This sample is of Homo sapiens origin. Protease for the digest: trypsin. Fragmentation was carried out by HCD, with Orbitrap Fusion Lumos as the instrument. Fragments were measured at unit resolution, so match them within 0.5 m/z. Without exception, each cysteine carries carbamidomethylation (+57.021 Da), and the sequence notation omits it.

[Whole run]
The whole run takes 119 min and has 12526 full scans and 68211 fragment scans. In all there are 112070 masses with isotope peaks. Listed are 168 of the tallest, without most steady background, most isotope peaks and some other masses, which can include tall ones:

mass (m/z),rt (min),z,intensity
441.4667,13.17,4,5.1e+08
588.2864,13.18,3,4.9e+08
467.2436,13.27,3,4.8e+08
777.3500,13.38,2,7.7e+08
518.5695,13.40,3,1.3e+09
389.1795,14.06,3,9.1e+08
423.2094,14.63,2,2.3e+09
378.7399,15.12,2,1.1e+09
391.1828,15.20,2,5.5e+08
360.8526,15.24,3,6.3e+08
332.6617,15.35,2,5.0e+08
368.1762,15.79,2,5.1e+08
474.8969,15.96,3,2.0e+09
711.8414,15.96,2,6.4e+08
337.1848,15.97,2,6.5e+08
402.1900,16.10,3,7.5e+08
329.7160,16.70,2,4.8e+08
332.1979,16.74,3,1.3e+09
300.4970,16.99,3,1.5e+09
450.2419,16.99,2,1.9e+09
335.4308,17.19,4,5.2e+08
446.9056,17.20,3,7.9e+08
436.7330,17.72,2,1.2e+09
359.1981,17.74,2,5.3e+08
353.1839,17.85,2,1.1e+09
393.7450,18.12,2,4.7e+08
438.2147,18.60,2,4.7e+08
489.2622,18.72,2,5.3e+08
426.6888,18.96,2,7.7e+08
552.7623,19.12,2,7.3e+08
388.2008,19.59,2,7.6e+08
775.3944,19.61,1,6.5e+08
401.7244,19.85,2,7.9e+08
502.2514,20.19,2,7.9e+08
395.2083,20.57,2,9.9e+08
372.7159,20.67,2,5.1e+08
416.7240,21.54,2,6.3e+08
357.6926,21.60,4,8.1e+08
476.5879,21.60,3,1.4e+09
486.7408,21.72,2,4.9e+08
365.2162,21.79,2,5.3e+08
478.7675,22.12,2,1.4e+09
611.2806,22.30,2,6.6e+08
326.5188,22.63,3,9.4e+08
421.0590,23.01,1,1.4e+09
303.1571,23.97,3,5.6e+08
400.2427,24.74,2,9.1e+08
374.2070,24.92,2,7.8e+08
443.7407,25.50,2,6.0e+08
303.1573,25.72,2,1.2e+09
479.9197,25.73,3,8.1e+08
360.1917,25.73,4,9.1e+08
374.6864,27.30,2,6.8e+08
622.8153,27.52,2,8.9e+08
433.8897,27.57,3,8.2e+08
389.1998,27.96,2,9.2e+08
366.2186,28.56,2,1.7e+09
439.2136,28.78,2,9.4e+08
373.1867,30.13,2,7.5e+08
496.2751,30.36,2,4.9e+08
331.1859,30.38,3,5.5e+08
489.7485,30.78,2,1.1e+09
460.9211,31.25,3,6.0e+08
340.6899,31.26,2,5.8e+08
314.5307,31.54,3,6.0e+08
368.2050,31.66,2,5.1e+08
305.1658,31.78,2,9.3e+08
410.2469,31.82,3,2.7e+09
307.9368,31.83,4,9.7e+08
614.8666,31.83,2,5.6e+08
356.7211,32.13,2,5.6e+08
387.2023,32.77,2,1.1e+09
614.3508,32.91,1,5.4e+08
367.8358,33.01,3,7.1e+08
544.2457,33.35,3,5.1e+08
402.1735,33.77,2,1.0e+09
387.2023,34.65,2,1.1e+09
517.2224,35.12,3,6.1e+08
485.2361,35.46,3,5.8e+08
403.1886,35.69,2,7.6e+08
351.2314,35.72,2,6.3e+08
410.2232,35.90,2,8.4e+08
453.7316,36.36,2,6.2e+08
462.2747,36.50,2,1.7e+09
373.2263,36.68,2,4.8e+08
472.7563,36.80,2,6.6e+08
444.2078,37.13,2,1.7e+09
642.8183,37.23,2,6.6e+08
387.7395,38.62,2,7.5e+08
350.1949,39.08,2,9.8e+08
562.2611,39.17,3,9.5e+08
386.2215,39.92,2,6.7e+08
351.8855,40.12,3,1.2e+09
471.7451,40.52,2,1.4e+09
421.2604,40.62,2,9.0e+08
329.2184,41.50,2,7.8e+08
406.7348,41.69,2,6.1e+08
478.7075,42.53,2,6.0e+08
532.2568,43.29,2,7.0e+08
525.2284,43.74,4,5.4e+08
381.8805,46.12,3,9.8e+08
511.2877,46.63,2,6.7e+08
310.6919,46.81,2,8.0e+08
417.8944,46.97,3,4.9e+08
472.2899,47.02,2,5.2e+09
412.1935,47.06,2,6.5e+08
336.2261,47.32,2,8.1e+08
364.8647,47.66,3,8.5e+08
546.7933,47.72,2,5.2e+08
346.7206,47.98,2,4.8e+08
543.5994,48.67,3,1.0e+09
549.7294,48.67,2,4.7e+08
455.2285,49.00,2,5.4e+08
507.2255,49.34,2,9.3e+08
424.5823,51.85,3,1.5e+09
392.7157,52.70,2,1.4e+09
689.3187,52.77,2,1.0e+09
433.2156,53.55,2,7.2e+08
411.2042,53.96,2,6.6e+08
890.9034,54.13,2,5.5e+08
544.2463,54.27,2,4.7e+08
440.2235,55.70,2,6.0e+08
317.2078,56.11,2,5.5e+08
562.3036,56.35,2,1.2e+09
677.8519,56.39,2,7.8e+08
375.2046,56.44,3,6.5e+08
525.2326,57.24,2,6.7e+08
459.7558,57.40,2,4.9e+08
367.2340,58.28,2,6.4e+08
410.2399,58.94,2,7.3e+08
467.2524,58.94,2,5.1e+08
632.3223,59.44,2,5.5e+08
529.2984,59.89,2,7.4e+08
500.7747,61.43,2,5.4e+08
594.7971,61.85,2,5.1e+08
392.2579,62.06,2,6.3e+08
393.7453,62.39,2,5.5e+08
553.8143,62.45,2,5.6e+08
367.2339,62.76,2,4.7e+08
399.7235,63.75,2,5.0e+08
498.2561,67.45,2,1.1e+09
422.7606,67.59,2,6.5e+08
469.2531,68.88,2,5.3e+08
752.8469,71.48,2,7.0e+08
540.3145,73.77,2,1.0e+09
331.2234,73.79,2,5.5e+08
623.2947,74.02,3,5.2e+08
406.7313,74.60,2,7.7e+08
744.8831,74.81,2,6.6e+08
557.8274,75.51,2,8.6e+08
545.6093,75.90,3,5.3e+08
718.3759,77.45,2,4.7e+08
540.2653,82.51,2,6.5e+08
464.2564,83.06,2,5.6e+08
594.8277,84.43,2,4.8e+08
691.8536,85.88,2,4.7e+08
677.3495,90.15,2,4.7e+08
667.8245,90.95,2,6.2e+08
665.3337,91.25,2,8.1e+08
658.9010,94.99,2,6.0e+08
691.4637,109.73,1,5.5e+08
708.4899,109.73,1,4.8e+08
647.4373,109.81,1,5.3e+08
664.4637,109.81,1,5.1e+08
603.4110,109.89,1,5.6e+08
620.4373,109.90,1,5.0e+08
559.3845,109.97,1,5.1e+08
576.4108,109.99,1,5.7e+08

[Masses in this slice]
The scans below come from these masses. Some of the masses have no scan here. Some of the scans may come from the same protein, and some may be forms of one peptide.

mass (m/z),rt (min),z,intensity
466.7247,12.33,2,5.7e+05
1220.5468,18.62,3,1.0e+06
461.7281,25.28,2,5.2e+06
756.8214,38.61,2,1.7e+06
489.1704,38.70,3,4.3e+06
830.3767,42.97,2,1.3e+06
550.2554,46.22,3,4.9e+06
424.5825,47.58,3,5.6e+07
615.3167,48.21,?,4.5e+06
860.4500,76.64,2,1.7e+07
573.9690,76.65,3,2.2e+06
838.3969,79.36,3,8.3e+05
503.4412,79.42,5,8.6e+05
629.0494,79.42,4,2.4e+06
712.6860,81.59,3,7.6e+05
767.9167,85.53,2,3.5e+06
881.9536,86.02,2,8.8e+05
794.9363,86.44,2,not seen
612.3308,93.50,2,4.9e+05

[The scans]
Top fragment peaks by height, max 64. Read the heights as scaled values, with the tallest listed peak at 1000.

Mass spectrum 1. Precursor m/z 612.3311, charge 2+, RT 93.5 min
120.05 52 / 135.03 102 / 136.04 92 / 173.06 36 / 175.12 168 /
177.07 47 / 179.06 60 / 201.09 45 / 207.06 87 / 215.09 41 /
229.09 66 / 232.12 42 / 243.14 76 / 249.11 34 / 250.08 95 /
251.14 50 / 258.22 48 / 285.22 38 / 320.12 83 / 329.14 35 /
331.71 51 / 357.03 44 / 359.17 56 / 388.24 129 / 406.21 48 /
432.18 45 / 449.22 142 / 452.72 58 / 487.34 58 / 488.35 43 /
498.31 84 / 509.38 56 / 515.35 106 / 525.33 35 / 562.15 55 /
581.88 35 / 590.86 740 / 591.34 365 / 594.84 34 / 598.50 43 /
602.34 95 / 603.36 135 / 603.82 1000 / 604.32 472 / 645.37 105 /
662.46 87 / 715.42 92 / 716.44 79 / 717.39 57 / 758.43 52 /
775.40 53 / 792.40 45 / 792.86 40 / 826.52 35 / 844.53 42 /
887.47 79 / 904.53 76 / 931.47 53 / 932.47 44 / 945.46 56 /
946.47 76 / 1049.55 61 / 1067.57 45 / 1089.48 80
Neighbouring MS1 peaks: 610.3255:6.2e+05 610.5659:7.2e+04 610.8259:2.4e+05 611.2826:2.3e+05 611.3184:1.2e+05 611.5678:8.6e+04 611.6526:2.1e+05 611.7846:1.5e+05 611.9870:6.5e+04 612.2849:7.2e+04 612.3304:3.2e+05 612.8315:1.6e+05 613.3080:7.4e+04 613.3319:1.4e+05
Assignment: (carb)-YIEIFPSRR
Match confidence: 85%
Next best: nothing close
Protein: G-rich sequence factor 1 (GRSF1, Q12849)
Identified fragments: Imm-F (120.05) | Imm-Y (136.04) | y1 (175.12) | a1 (179.06) | b1 (207.06) | y4++ (258.22) | b2 (320.12) | y5++ (331.71) | y6++ (388.24) | b3 (449.22) | y7++ (452.72) | y4-NH3 (498.31) | y8++ (509.38) | y4 (515.35) | b4 (562.15) | parent-H2O++ (603.82) | parent-NH3++ (604.32) | y5-NH3 (645.37) | y5 (662.46) | y6-NH3 (758.43) | y6 (775.40) | y7-NH3 (887.47) | y7 (904.53) | b8 (1049.55)

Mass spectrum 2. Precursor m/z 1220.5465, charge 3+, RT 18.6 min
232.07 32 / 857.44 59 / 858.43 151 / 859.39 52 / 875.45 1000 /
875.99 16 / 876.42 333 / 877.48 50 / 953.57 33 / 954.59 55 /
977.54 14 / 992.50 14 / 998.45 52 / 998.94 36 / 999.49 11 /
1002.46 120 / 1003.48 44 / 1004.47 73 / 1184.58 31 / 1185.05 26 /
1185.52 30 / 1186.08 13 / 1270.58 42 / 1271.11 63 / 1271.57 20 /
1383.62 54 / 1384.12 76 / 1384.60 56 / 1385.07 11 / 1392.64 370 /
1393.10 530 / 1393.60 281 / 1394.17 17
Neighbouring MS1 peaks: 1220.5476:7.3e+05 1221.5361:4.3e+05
Assignment: not identified

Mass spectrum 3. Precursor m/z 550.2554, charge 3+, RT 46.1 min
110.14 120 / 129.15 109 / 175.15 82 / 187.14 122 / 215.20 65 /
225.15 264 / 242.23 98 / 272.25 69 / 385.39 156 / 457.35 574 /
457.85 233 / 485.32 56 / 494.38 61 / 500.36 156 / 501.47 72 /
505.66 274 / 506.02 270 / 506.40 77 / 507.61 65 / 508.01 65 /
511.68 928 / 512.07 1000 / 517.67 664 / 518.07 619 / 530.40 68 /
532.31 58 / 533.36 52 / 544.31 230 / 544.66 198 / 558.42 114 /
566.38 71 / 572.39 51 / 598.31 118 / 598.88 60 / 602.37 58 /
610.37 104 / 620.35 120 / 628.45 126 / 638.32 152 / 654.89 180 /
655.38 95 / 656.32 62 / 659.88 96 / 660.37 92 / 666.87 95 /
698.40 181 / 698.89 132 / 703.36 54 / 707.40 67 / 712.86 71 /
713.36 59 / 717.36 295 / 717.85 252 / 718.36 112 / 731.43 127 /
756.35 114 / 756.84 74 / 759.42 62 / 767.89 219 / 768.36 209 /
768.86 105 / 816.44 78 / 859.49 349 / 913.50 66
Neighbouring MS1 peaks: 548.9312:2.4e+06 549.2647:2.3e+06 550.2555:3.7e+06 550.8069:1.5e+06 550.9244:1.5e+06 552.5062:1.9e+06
Assignment: HSLS(ph)GSSPGMKDIPR
Match confidence: 65%
Next best: HSLSGSS(ph)PGMKDIPR, 20%; HSLSGS(ph)SPGMKDIPR, 10%
Positional isomers that this scan does not fully resolve.
Protein: Serine/arginine repetitive matrix protein 2 (SRRM2, Q9UQ35)
Identified fragments, assuming the first: Imm-H (110.14) | y1 (175.15) | b2 (225.15) | y2 (272.25) | y3 (385.39) | y8++ (457.35) | y4 (500.36) | b10++ (511.68) | parent-H3PO4+++ (517.67) | b11-H2O++ (566.38) | y5 (628.45) | b7-H3PO4 (638.32) | y14-H3PO4++ (707.40) | y13++ (712.86) | y14++ (756.35) | y6 (759.42) | y7 (816.44) | y8 (913.50)

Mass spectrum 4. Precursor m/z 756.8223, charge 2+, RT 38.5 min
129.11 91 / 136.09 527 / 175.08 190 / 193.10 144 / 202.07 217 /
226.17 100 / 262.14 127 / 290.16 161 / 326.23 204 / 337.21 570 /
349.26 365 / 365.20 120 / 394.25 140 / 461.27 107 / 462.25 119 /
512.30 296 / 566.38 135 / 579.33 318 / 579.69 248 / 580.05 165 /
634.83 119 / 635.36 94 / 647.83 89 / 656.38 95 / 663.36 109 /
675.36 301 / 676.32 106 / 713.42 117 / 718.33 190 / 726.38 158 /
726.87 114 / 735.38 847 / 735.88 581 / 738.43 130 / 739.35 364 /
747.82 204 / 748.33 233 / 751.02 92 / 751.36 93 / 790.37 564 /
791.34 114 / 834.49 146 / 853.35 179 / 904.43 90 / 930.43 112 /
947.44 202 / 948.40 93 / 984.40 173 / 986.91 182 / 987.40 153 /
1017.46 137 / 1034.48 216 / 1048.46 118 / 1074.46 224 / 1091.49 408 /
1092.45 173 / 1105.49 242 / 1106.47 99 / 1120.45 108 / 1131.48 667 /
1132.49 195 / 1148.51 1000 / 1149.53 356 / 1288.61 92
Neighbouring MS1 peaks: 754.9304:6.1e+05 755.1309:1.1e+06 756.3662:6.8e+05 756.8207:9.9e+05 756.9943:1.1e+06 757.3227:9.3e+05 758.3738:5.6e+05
Assignment: SGGYGGSR(cit)DYYSSR
Match confidence: 90%
Next best: nothing close
Protein: Cold-inducible RNA-binding protein (CIRBP, Q14011)
Identified fragments: Imm-Y (136.09) | y1 (175.08) | b3 (202.07) | y2 (262.14) | a4 (337.21) | y3 (349.26) | b4 (365.20) | a5 (394.25) | b6-H2O (461.27) | y4 (512.30) | y11++ (656.38) | y5 (675.36) | y5 isotope (676.32) | y13++ (713.42) | parent-H2O++ (747.82) | y6 (790.37) | y6 isotope (791.34) | y7-NH3 (930.43) | y7 (947.44) | y7 isotope (948.40) | b10-NH3 (984.40) | y8-NH3 (1017.46) | y8 (1034.48) | y9-NH3 (1074.46) | y9 (1091.49) | y9 isotope (1092.45) | y10-NH3 (1131.48) | y10-NH3 isotope (1132.49) | y10 (1148.51) | y10 isotope (1149.53)

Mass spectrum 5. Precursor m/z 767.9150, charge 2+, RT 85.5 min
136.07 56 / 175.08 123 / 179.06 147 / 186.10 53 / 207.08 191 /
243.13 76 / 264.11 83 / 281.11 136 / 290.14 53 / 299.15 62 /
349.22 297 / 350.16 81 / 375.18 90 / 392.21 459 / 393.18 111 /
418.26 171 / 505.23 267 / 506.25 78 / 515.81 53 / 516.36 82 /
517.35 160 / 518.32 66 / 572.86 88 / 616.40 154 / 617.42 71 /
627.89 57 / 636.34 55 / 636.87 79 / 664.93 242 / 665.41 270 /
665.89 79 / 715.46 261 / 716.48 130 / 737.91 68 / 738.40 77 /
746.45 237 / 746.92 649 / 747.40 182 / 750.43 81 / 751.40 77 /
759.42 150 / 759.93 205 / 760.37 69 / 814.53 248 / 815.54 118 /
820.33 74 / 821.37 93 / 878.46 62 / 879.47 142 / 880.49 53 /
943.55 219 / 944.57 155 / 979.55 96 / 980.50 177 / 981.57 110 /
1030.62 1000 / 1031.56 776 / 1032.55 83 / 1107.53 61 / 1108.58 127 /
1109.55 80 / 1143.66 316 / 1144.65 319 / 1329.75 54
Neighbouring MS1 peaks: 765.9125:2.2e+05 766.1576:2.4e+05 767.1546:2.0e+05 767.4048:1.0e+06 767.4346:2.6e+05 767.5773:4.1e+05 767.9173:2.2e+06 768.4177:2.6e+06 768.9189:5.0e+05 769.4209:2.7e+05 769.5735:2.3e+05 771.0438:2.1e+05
Assignment: (carb)-YGQISEVVVVKDR
Match confidence: 90%
Next best: nothing close
Protein: Cold-inducible RNA-binding protein (CIRBP, Q14011)
Identified fragments: Imm-Y (136.07) | y1 (175.08) | a1 (179.06) | b1 (207.08) | b2 (264.11) | y2 (290.14) | y6-H2O++ (349.22) | b3-NH3 (375.18) | b3 (392.21) | b3 isotope (393.18) | y3 (418.26) | b4 (505.23) | b4 isotope (506.25) | y9++ (515.81) | y4 (517.35) | y4 isotope (518.32) | y5 (616.40) | y5 isotope (617.42) | y11++ (636.87) | y12++ (664.93) | y6 (715.46) | y6 isotope (716.48) | y7 (814.53) | y7 isotope (815.54) | b7 (820.33) | y8 (943.55) | y8 isotope (944.57) | y9 (1030.62) | y9 isotope (1031.56) | y10 (1143.66)

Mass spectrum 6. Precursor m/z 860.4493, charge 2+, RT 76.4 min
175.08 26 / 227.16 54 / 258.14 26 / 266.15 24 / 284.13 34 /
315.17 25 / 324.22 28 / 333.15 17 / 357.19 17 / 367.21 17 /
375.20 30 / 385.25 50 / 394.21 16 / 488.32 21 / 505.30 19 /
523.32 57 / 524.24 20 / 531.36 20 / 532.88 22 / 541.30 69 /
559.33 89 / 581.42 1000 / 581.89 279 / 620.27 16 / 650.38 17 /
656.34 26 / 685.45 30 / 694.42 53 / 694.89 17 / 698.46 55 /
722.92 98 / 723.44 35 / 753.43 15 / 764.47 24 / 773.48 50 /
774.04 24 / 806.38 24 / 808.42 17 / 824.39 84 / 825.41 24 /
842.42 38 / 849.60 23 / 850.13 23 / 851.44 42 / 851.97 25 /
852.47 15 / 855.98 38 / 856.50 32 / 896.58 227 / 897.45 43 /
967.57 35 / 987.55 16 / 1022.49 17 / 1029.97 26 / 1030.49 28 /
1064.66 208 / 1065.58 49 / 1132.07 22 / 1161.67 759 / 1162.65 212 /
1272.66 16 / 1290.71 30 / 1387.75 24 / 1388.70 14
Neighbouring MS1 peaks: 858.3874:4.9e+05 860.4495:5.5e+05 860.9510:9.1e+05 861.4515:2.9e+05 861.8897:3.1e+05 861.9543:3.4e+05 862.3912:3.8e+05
Assignment: SSTGPEPPAPTPLLAER
Match confidence: 99%
Next best: nothing close
Protein: Serine/arginine repetitive matrix protein 2 (SRRM2, Q9UQ35)
Identified fragments: b3-H2O (258.14) | b4-H2O (315.17) | b4 (333.15) | y3-H2O (357.19) | y3 (375.20) | y4 (488.32) | a6 (531.36) | y10++ (532.88) | b6-H2O (541.30) | b6 (559.33) | y11++ (581.42) | b7 (656.34) | y13-H2O++ (685.45) | y13++ (694.42) | y6 (698.46) | y14++ (722.92) | b8 (753.43) | y15++ (773.48) | b9-H2O (806.38) | b9 (824.39) | b9 isotope (825.41) | parent-H2O++ (851.44) | y8 (896.58) | y8 isotope (897.45) | y9 (967.57) | b11 (1022.49) | y10 (1064.66) | y10 isotope (1065.58) | y11 (1161.67) | y11 isotope (1162.65) | y12 (1290.71) | y13 (1387.75) | y13 isotope (1388.70)

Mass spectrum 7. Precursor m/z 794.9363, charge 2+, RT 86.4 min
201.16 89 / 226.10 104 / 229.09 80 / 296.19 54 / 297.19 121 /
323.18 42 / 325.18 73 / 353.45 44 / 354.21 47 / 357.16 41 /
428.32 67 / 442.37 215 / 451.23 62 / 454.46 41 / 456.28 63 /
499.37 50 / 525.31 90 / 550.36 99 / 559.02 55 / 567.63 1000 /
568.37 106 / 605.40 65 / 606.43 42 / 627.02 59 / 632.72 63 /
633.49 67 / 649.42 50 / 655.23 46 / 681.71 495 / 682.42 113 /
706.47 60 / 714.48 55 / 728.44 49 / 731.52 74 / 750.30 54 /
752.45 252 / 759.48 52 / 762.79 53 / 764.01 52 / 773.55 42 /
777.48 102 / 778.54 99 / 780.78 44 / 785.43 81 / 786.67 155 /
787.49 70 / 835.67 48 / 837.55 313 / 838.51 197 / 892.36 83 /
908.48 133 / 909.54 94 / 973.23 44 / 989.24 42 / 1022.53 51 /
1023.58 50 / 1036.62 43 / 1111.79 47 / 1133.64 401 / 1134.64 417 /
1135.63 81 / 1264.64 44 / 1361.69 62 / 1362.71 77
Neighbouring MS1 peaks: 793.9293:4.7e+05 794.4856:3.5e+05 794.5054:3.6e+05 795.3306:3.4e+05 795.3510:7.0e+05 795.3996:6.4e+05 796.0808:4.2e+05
Assignment: AGVPMPQAPAGLAGPVR
Match confidence: 98%
Next best: nothing close
Protein: Small nuclear ribonucleoprotein-associated proteins B and B' (SNRPB, P14678)
Identified fragments: a4 (297.19) | b4 (325.18) | y3-NH3 (354.21) | b5 (456.28) | y5 (499.37) | a6 (525.31) | y12++ (567.63) | y14++ (681.71) | b8 (752.45) | y16++ (759.48) | y9 (837.55) | y9 isotope (838.51) | y10 (908.48) | y10 isotope (909.54) | y11 (1036.62) | y12 (1133.64) | y13 (1264.64) | y14 (1361.69)

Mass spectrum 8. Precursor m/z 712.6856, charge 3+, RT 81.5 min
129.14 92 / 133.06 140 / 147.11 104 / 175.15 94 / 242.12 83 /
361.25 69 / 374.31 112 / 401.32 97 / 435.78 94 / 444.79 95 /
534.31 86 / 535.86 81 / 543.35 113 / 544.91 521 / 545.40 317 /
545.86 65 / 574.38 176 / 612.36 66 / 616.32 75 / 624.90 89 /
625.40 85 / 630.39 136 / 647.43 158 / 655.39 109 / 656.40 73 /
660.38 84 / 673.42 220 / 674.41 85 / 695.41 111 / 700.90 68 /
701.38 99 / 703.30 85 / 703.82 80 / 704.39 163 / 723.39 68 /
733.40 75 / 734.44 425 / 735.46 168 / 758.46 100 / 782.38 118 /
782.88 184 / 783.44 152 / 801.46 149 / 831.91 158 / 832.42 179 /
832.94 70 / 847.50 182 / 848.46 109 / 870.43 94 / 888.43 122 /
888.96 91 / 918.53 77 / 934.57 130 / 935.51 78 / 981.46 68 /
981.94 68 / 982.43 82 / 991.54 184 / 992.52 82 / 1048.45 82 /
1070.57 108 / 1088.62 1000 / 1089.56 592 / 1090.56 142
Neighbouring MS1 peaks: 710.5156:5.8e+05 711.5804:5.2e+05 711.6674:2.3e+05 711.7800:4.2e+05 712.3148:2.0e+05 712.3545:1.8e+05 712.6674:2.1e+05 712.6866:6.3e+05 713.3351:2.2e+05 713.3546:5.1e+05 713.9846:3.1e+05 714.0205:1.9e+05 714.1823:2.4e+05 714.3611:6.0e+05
Assignment: (carb)-SKDSLVQSCPGSLSLCAGVK
Match confidence: 70%
Next best: nothing close
Protein: Serine/arginine repetitive matrix protein 2 (SRRM2, Q9UQ35), if the peptide is right
Identified fragments: y1-H2O (129.14) | y1 (147.11) | b2-NH3 (242.12) | y4 (374.31) | b7++ (401.32) | b8++ (444.79) | y5 (534.31) | y11-H2O++ (535.86) | y11++ (544.91) | b5 (574.38) | y12++ (624.90) | y6-NH3 (630.39) | y6 (647.43) | b6-H2O (655.39) | b6 (673.42) | b6 isotope (674.41) | y14-H2O++ (723.39) | y7 (734.44) | y7 isotope (735.46) | b7-H2O (783.44) | b7 (801.46) | y8 (847.50) | y8 isotope (848.46) | b8-H2O (870.43) | b8 (888.43) | y9 (934.57) | y9 isotope (935.51) | y10 (991.54) | y10 isotope (992.52) | b9 (1048.45) | y11 (1088.62) | y11 isotope (1089.56)

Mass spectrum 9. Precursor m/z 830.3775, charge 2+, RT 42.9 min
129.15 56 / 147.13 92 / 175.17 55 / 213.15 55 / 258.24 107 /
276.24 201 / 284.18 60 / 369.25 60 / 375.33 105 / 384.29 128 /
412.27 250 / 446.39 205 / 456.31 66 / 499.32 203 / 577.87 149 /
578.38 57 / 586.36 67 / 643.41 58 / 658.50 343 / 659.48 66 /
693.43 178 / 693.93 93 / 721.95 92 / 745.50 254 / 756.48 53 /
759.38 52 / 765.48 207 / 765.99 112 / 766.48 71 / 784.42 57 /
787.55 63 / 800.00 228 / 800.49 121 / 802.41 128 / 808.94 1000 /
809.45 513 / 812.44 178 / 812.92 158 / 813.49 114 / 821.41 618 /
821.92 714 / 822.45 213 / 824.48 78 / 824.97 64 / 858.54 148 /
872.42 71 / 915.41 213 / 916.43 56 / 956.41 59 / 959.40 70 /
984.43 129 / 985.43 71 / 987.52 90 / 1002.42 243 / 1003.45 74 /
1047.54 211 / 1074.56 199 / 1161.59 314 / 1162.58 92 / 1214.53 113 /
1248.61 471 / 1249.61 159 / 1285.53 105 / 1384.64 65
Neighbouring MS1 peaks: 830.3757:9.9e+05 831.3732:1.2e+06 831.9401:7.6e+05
Assignment: (carb)-SSGHSSSELSPDAVEK
Match confidence: 75%
Next best: nothing close
Protein: Serine/arginine repetitive matrix protein 2 (SRRM2, Q9UQ35), if the peptide is right
Identified fragments: y1-H2O (129.15) | y1 (147.13) | y2 (276.24) | y3 (375.33) | a4 (384.29) | b4 (412.27) | y4 (446.39) | b5 (499.32) | b6 (586.36) | b13++ (643.41) | y6 (658.50) | y6 isotope (659.48) | y14++ (721.95) | y7 (745.50) | y15-H2O++ (756.48) | y15++ (765.48) | b8-H2O (784.42) | b8 (802.41) | parent-H2O++ (821.41) | y8 (858.54) | b9 (915.41) | b9 isotope (916.43) | b10-H2O (984.43) | b10-H2O isotope (985.43) | y9 (987.52) | b10 (1002.42) | b10 isotope (1003.45) | y10 (1074.56) | y11 (1161.59) | y11 isotope (1162.58) | b12 (1214.53) | y12 (1248.61) | y12 isotope (1249.61) | b13 (1285.53) | b14 (1384.64)

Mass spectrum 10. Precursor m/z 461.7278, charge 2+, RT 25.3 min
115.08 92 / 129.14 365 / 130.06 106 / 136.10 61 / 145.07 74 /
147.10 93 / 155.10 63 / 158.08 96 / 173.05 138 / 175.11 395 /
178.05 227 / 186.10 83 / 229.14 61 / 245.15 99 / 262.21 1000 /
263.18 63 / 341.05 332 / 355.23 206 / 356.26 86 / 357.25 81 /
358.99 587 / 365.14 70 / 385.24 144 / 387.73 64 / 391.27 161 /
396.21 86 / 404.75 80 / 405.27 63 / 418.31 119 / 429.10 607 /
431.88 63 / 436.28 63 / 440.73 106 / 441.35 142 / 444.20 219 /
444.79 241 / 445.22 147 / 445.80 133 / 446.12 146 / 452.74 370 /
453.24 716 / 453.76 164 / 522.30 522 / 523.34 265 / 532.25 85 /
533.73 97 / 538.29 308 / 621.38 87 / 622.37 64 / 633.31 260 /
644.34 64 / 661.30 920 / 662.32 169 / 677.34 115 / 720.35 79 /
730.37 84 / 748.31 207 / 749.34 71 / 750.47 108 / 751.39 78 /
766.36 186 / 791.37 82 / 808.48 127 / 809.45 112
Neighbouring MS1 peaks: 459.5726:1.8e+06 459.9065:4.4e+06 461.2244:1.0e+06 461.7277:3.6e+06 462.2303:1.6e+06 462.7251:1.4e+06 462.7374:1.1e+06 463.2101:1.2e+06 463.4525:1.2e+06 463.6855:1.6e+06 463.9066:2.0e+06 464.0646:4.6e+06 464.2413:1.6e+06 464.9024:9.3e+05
Assignment: GGNRFESR
Match confidence: 99%
Next best: nothing close
Protein: Cold-inducible RNA-binding protein (CIRBP, Q14011)
Identified fragments: b2 (115.08) | y1-NH3 (158.08) | y1 (175.11) | b3 (229.14) | y2-NH3 (245.15) | y2 (262.21) | b4 (385.24) | y3 (391.27) | y6++ (404.75) | parent-H2O++ (452.74) | b5 (532.25) | y4 (538.29) | a6 (633.31) | b6-NH3 (644.34) | b6 (661.30) | b6 isotope (662.32) | y5-NH3 (677.34) | a7 (720.35) | b7-H2O (730.37) | b7 (748.31) | b7 isotope (749.34) | y6-NH3 (791.37) | y6 (808.48)

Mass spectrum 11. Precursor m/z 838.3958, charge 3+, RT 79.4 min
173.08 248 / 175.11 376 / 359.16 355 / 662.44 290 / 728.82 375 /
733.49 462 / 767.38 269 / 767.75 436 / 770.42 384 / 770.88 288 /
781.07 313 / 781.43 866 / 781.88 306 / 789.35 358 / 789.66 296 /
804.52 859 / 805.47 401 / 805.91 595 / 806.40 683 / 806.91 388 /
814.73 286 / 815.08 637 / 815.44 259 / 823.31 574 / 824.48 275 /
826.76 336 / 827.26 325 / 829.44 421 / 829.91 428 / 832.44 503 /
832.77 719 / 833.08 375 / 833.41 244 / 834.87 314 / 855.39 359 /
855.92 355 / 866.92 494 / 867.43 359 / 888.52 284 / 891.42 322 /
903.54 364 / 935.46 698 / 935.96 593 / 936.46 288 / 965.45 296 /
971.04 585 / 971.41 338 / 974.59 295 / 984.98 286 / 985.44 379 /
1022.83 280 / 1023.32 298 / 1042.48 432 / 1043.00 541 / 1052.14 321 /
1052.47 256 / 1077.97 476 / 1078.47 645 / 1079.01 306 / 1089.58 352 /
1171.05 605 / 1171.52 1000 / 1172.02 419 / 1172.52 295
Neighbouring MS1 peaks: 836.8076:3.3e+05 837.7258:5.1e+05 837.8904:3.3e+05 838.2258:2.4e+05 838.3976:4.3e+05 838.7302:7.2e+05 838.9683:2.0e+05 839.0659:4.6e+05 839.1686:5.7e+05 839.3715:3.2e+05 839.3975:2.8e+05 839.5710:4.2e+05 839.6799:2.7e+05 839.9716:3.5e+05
Assignment: ATGEADVHFETHEDAVAAMLKDR
Match confidence: 99%
Next best: nothing close
Protein: G-rich sequence factor 1 (GRSF1, Q12849)
Identified fragments: b2 (173.08) | y1 (175.11) | b4 (359.16) | y5 (662.44) | y13++ (728.82) | y6 (733.49) | b14++ (770.42) | b8 (781.43) | y7 (804.52) | y7 isotope (805.47) | b15++ (805.91) | y22+++ (815.08) | parent-H2O+++ (832.77) | b16++ (855.39) | y15++ (866.92) | y8 (903.54) | y16++ (935.46) | y9 (974.59) | y17++ (985.44) | y18++ (1042.48) | y19++ (1078.47) | y10 (1089.58) | y21++ (1171.52)

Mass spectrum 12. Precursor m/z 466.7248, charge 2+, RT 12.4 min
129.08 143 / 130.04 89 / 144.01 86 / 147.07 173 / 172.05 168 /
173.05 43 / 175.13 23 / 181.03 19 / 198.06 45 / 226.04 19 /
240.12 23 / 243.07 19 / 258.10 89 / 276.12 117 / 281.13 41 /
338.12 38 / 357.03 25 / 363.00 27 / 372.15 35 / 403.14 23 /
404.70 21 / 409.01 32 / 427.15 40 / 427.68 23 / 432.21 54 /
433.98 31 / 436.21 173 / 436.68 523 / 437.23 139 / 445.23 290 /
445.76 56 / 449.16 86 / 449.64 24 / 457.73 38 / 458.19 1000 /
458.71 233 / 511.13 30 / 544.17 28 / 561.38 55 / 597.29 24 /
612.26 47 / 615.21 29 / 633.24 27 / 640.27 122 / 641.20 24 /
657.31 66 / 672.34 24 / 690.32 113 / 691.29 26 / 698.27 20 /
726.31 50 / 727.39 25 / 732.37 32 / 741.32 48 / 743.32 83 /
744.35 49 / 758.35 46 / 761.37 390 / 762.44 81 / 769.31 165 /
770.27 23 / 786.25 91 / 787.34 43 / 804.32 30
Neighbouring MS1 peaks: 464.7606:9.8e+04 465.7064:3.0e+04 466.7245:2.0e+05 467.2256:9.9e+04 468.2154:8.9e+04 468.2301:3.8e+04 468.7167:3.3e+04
Assignment: (carb)-QAEREEK
Match confidence: 85%
Next best: nothing close
Protein: Small nuclear ribonucleoprotein-associated proteins B and B' (SNRPB, P14678)
Identified fragments: y1-H2O (129.08) | a1 (144.01) | y1 (147.07) | b1 (172.05) | b2-NH3 (226.04) | b2 (243.07) | y2-H2O (258.10) | y2 (276.12) | y4++ (281.13) | b3 (372.15) | parent-H2O++ (458.19) | parent-NH3++ (458.71) | b4-NH3 (511.13) | b5-NH3 (640.27) | b5-NH3 isotope (641.20) | b5 (657.31) | y5-H2O (672.34) | y5 (690.32) | y5 isotope (691.29) | y6-H2O (743.32) | a6 (758.35) | y6 (761.37) | y6 isotope (762.44) | b6-NH3 (769.31) | b6-NH3 isotope (770.27) | b6 (786.25) | b6 isotope (787.34)

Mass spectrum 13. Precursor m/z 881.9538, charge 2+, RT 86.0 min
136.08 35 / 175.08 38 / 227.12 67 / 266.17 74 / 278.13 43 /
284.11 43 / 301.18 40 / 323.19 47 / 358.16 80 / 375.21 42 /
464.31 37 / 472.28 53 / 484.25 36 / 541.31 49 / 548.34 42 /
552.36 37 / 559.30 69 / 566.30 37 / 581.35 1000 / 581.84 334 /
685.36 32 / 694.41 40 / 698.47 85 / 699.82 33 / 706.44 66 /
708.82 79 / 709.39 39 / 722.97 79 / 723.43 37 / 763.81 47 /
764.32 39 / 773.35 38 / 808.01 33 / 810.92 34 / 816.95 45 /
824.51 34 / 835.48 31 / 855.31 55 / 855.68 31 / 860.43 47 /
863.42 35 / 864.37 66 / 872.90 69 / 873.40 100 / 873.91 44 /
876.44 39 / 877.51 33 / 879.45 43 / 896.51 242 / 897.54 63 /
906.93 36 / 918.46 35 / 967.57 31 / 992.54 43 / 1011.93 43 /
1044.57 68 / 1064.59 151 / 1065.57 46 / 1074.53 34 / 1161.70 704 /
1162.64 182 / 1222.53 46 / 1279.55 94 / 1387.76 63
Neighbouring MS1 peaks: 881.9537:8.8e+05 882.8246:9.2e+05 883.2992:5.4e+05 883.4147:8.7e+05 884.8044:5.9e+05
Compared with scan 6, this peptide measures about 43.01 Da heavier. The peaks in common include that scan's y8, y9, y10, y11, y11++, y13, y13++ and y14++.
Assignment: (carb)-SSTGPEPPAPTPLLAER
Match confidence: 85%
Next best: nothing close
Protein: Serine/arginine repetitive matrix protein 2 (SRRM2, Q9UQ35)
Identified fragments: y1 (175.08) | b3-H2O (301.18) | b4-H2O or y3-NH3 (358.16) | y3 (375.21) | y9++ (484.25) | y11++ (581.35) | y13++ (694.41) | y6 (698.47) | y14++ (722.97) | y16++ (816.95) | y8-NH3 (879.45) | y8 (896.51) | y8 isotope (897.54) | y9 (967.57) | y10 (1064.59) | y11 (1161.70) | y13 (1387.76)

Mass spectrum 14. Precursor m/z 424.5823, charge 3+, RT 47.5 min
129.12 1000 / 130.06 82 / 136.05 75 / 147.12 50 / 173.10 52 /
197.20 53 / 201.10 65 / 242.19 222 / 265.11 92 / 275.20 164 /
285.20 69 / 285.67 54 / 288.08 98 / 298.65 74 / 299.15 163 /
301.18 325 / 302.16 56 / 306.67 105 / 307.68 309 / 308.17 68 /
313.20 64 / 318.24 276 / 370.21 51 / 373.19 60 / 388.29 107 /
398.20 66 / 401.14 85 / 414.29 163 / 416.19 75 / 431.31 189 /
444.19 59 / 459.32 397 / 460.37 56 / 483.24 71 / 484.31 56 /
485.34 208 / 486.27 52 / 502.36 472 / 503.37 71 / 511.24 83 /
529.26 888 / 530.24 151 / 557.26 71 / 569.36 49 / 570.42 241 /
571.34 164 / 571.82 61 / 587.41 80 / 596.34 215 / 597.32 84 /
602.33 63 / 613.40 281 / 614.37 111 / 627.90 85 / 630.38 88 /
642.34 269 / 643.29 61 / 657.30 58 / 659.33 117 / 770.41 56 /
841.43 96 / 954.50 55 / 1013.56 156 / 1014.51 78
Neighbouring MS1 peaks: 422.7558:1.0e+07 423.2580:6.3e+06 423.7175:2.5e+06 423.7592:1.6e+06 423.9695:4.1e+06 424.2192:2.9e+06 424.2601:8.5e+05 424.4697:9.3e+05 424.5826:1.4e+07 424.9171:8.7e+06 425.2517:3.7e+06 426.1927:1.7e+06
Assignment: unassigned

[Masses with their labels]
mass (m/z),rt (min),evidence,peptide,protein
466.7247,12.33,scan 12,(carb)-QAEREEK,SNRPB
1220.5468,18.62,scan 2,unknown,-
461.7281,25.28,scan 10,GGNRFESR,CIRBP
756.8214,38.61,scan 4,SGGYGGSR(cit)DYYSSR,CIRBP
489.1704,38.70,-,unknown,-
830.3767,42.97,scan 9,(carb)-SSGHSSSELSPDAVEK (uncertain),"SRRM2, if the peptide is right"
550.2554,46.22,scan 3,HSLS(ph)GSSPGMKDIPR (site uncertain),SRRM2
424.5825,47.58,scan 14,unknown,-
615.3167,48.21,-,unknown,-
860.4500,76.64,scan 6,SSTGPEPPAPTPLLAER,SRRM2
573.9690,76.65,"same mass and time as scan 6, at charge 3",SSTGPEPPAPTPLLAER,SRRM2
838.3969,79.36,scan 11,ATGEADVHFETHEDAVAAMLKDR,GRSF1
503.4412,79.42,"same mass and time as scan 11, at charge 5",ATGEADVHFETHEDAVAAMLKDR,GRSF1
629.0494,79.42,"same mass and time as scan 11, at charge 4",ATGEADVHFETHEDAVAAMLKDR,GRSF1
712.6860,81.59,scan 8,(carb)-SKDSLVQSCPGSLSLCAGVK (uncertain),"SRRM2, if the peptide is right"
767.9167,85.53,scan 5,(carb)-YGQISEVVVVKDR,CIRBP
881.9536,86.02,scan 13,(carb)-SSTGPEPPAPTPLLAER,SRRM2
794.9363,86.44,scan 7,AGVPMPQAPAGLAGPVR,SNRPB
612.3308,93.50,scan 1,(carb)-YIEIFPSRR,GRSF1

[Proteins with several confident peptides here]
- Scans 1 and 11: 2 peptides of G-rich sequence factor 1 (GRSF1, Q12849). These scans cover residues 318-326 and 439-461 of its 480 residues.
- Scans 3, 6 and 13: 2 peptides of Serine/arginine repetitive matrix protein 2 (SRRM2, Q9UQ35). These scans cover residues 357-373 and 1457-1471 of its 2752 residues. Scans 8 and 9 may belong here too.
- Scans 4, 5 and 10: 3 peptides of Cold-inducible RNA-binding protein (CIRBP, Q14011). These scans cover residues 29-41 and 124-145 of its 172 residues.
- Scans 7 and 12: 2 peptides of Small nuclear ribonucleoprotein-associated proteins B and B' (SNRPB, P14678). These scans cover residues 58-64 and 116-132 of its 240 residues.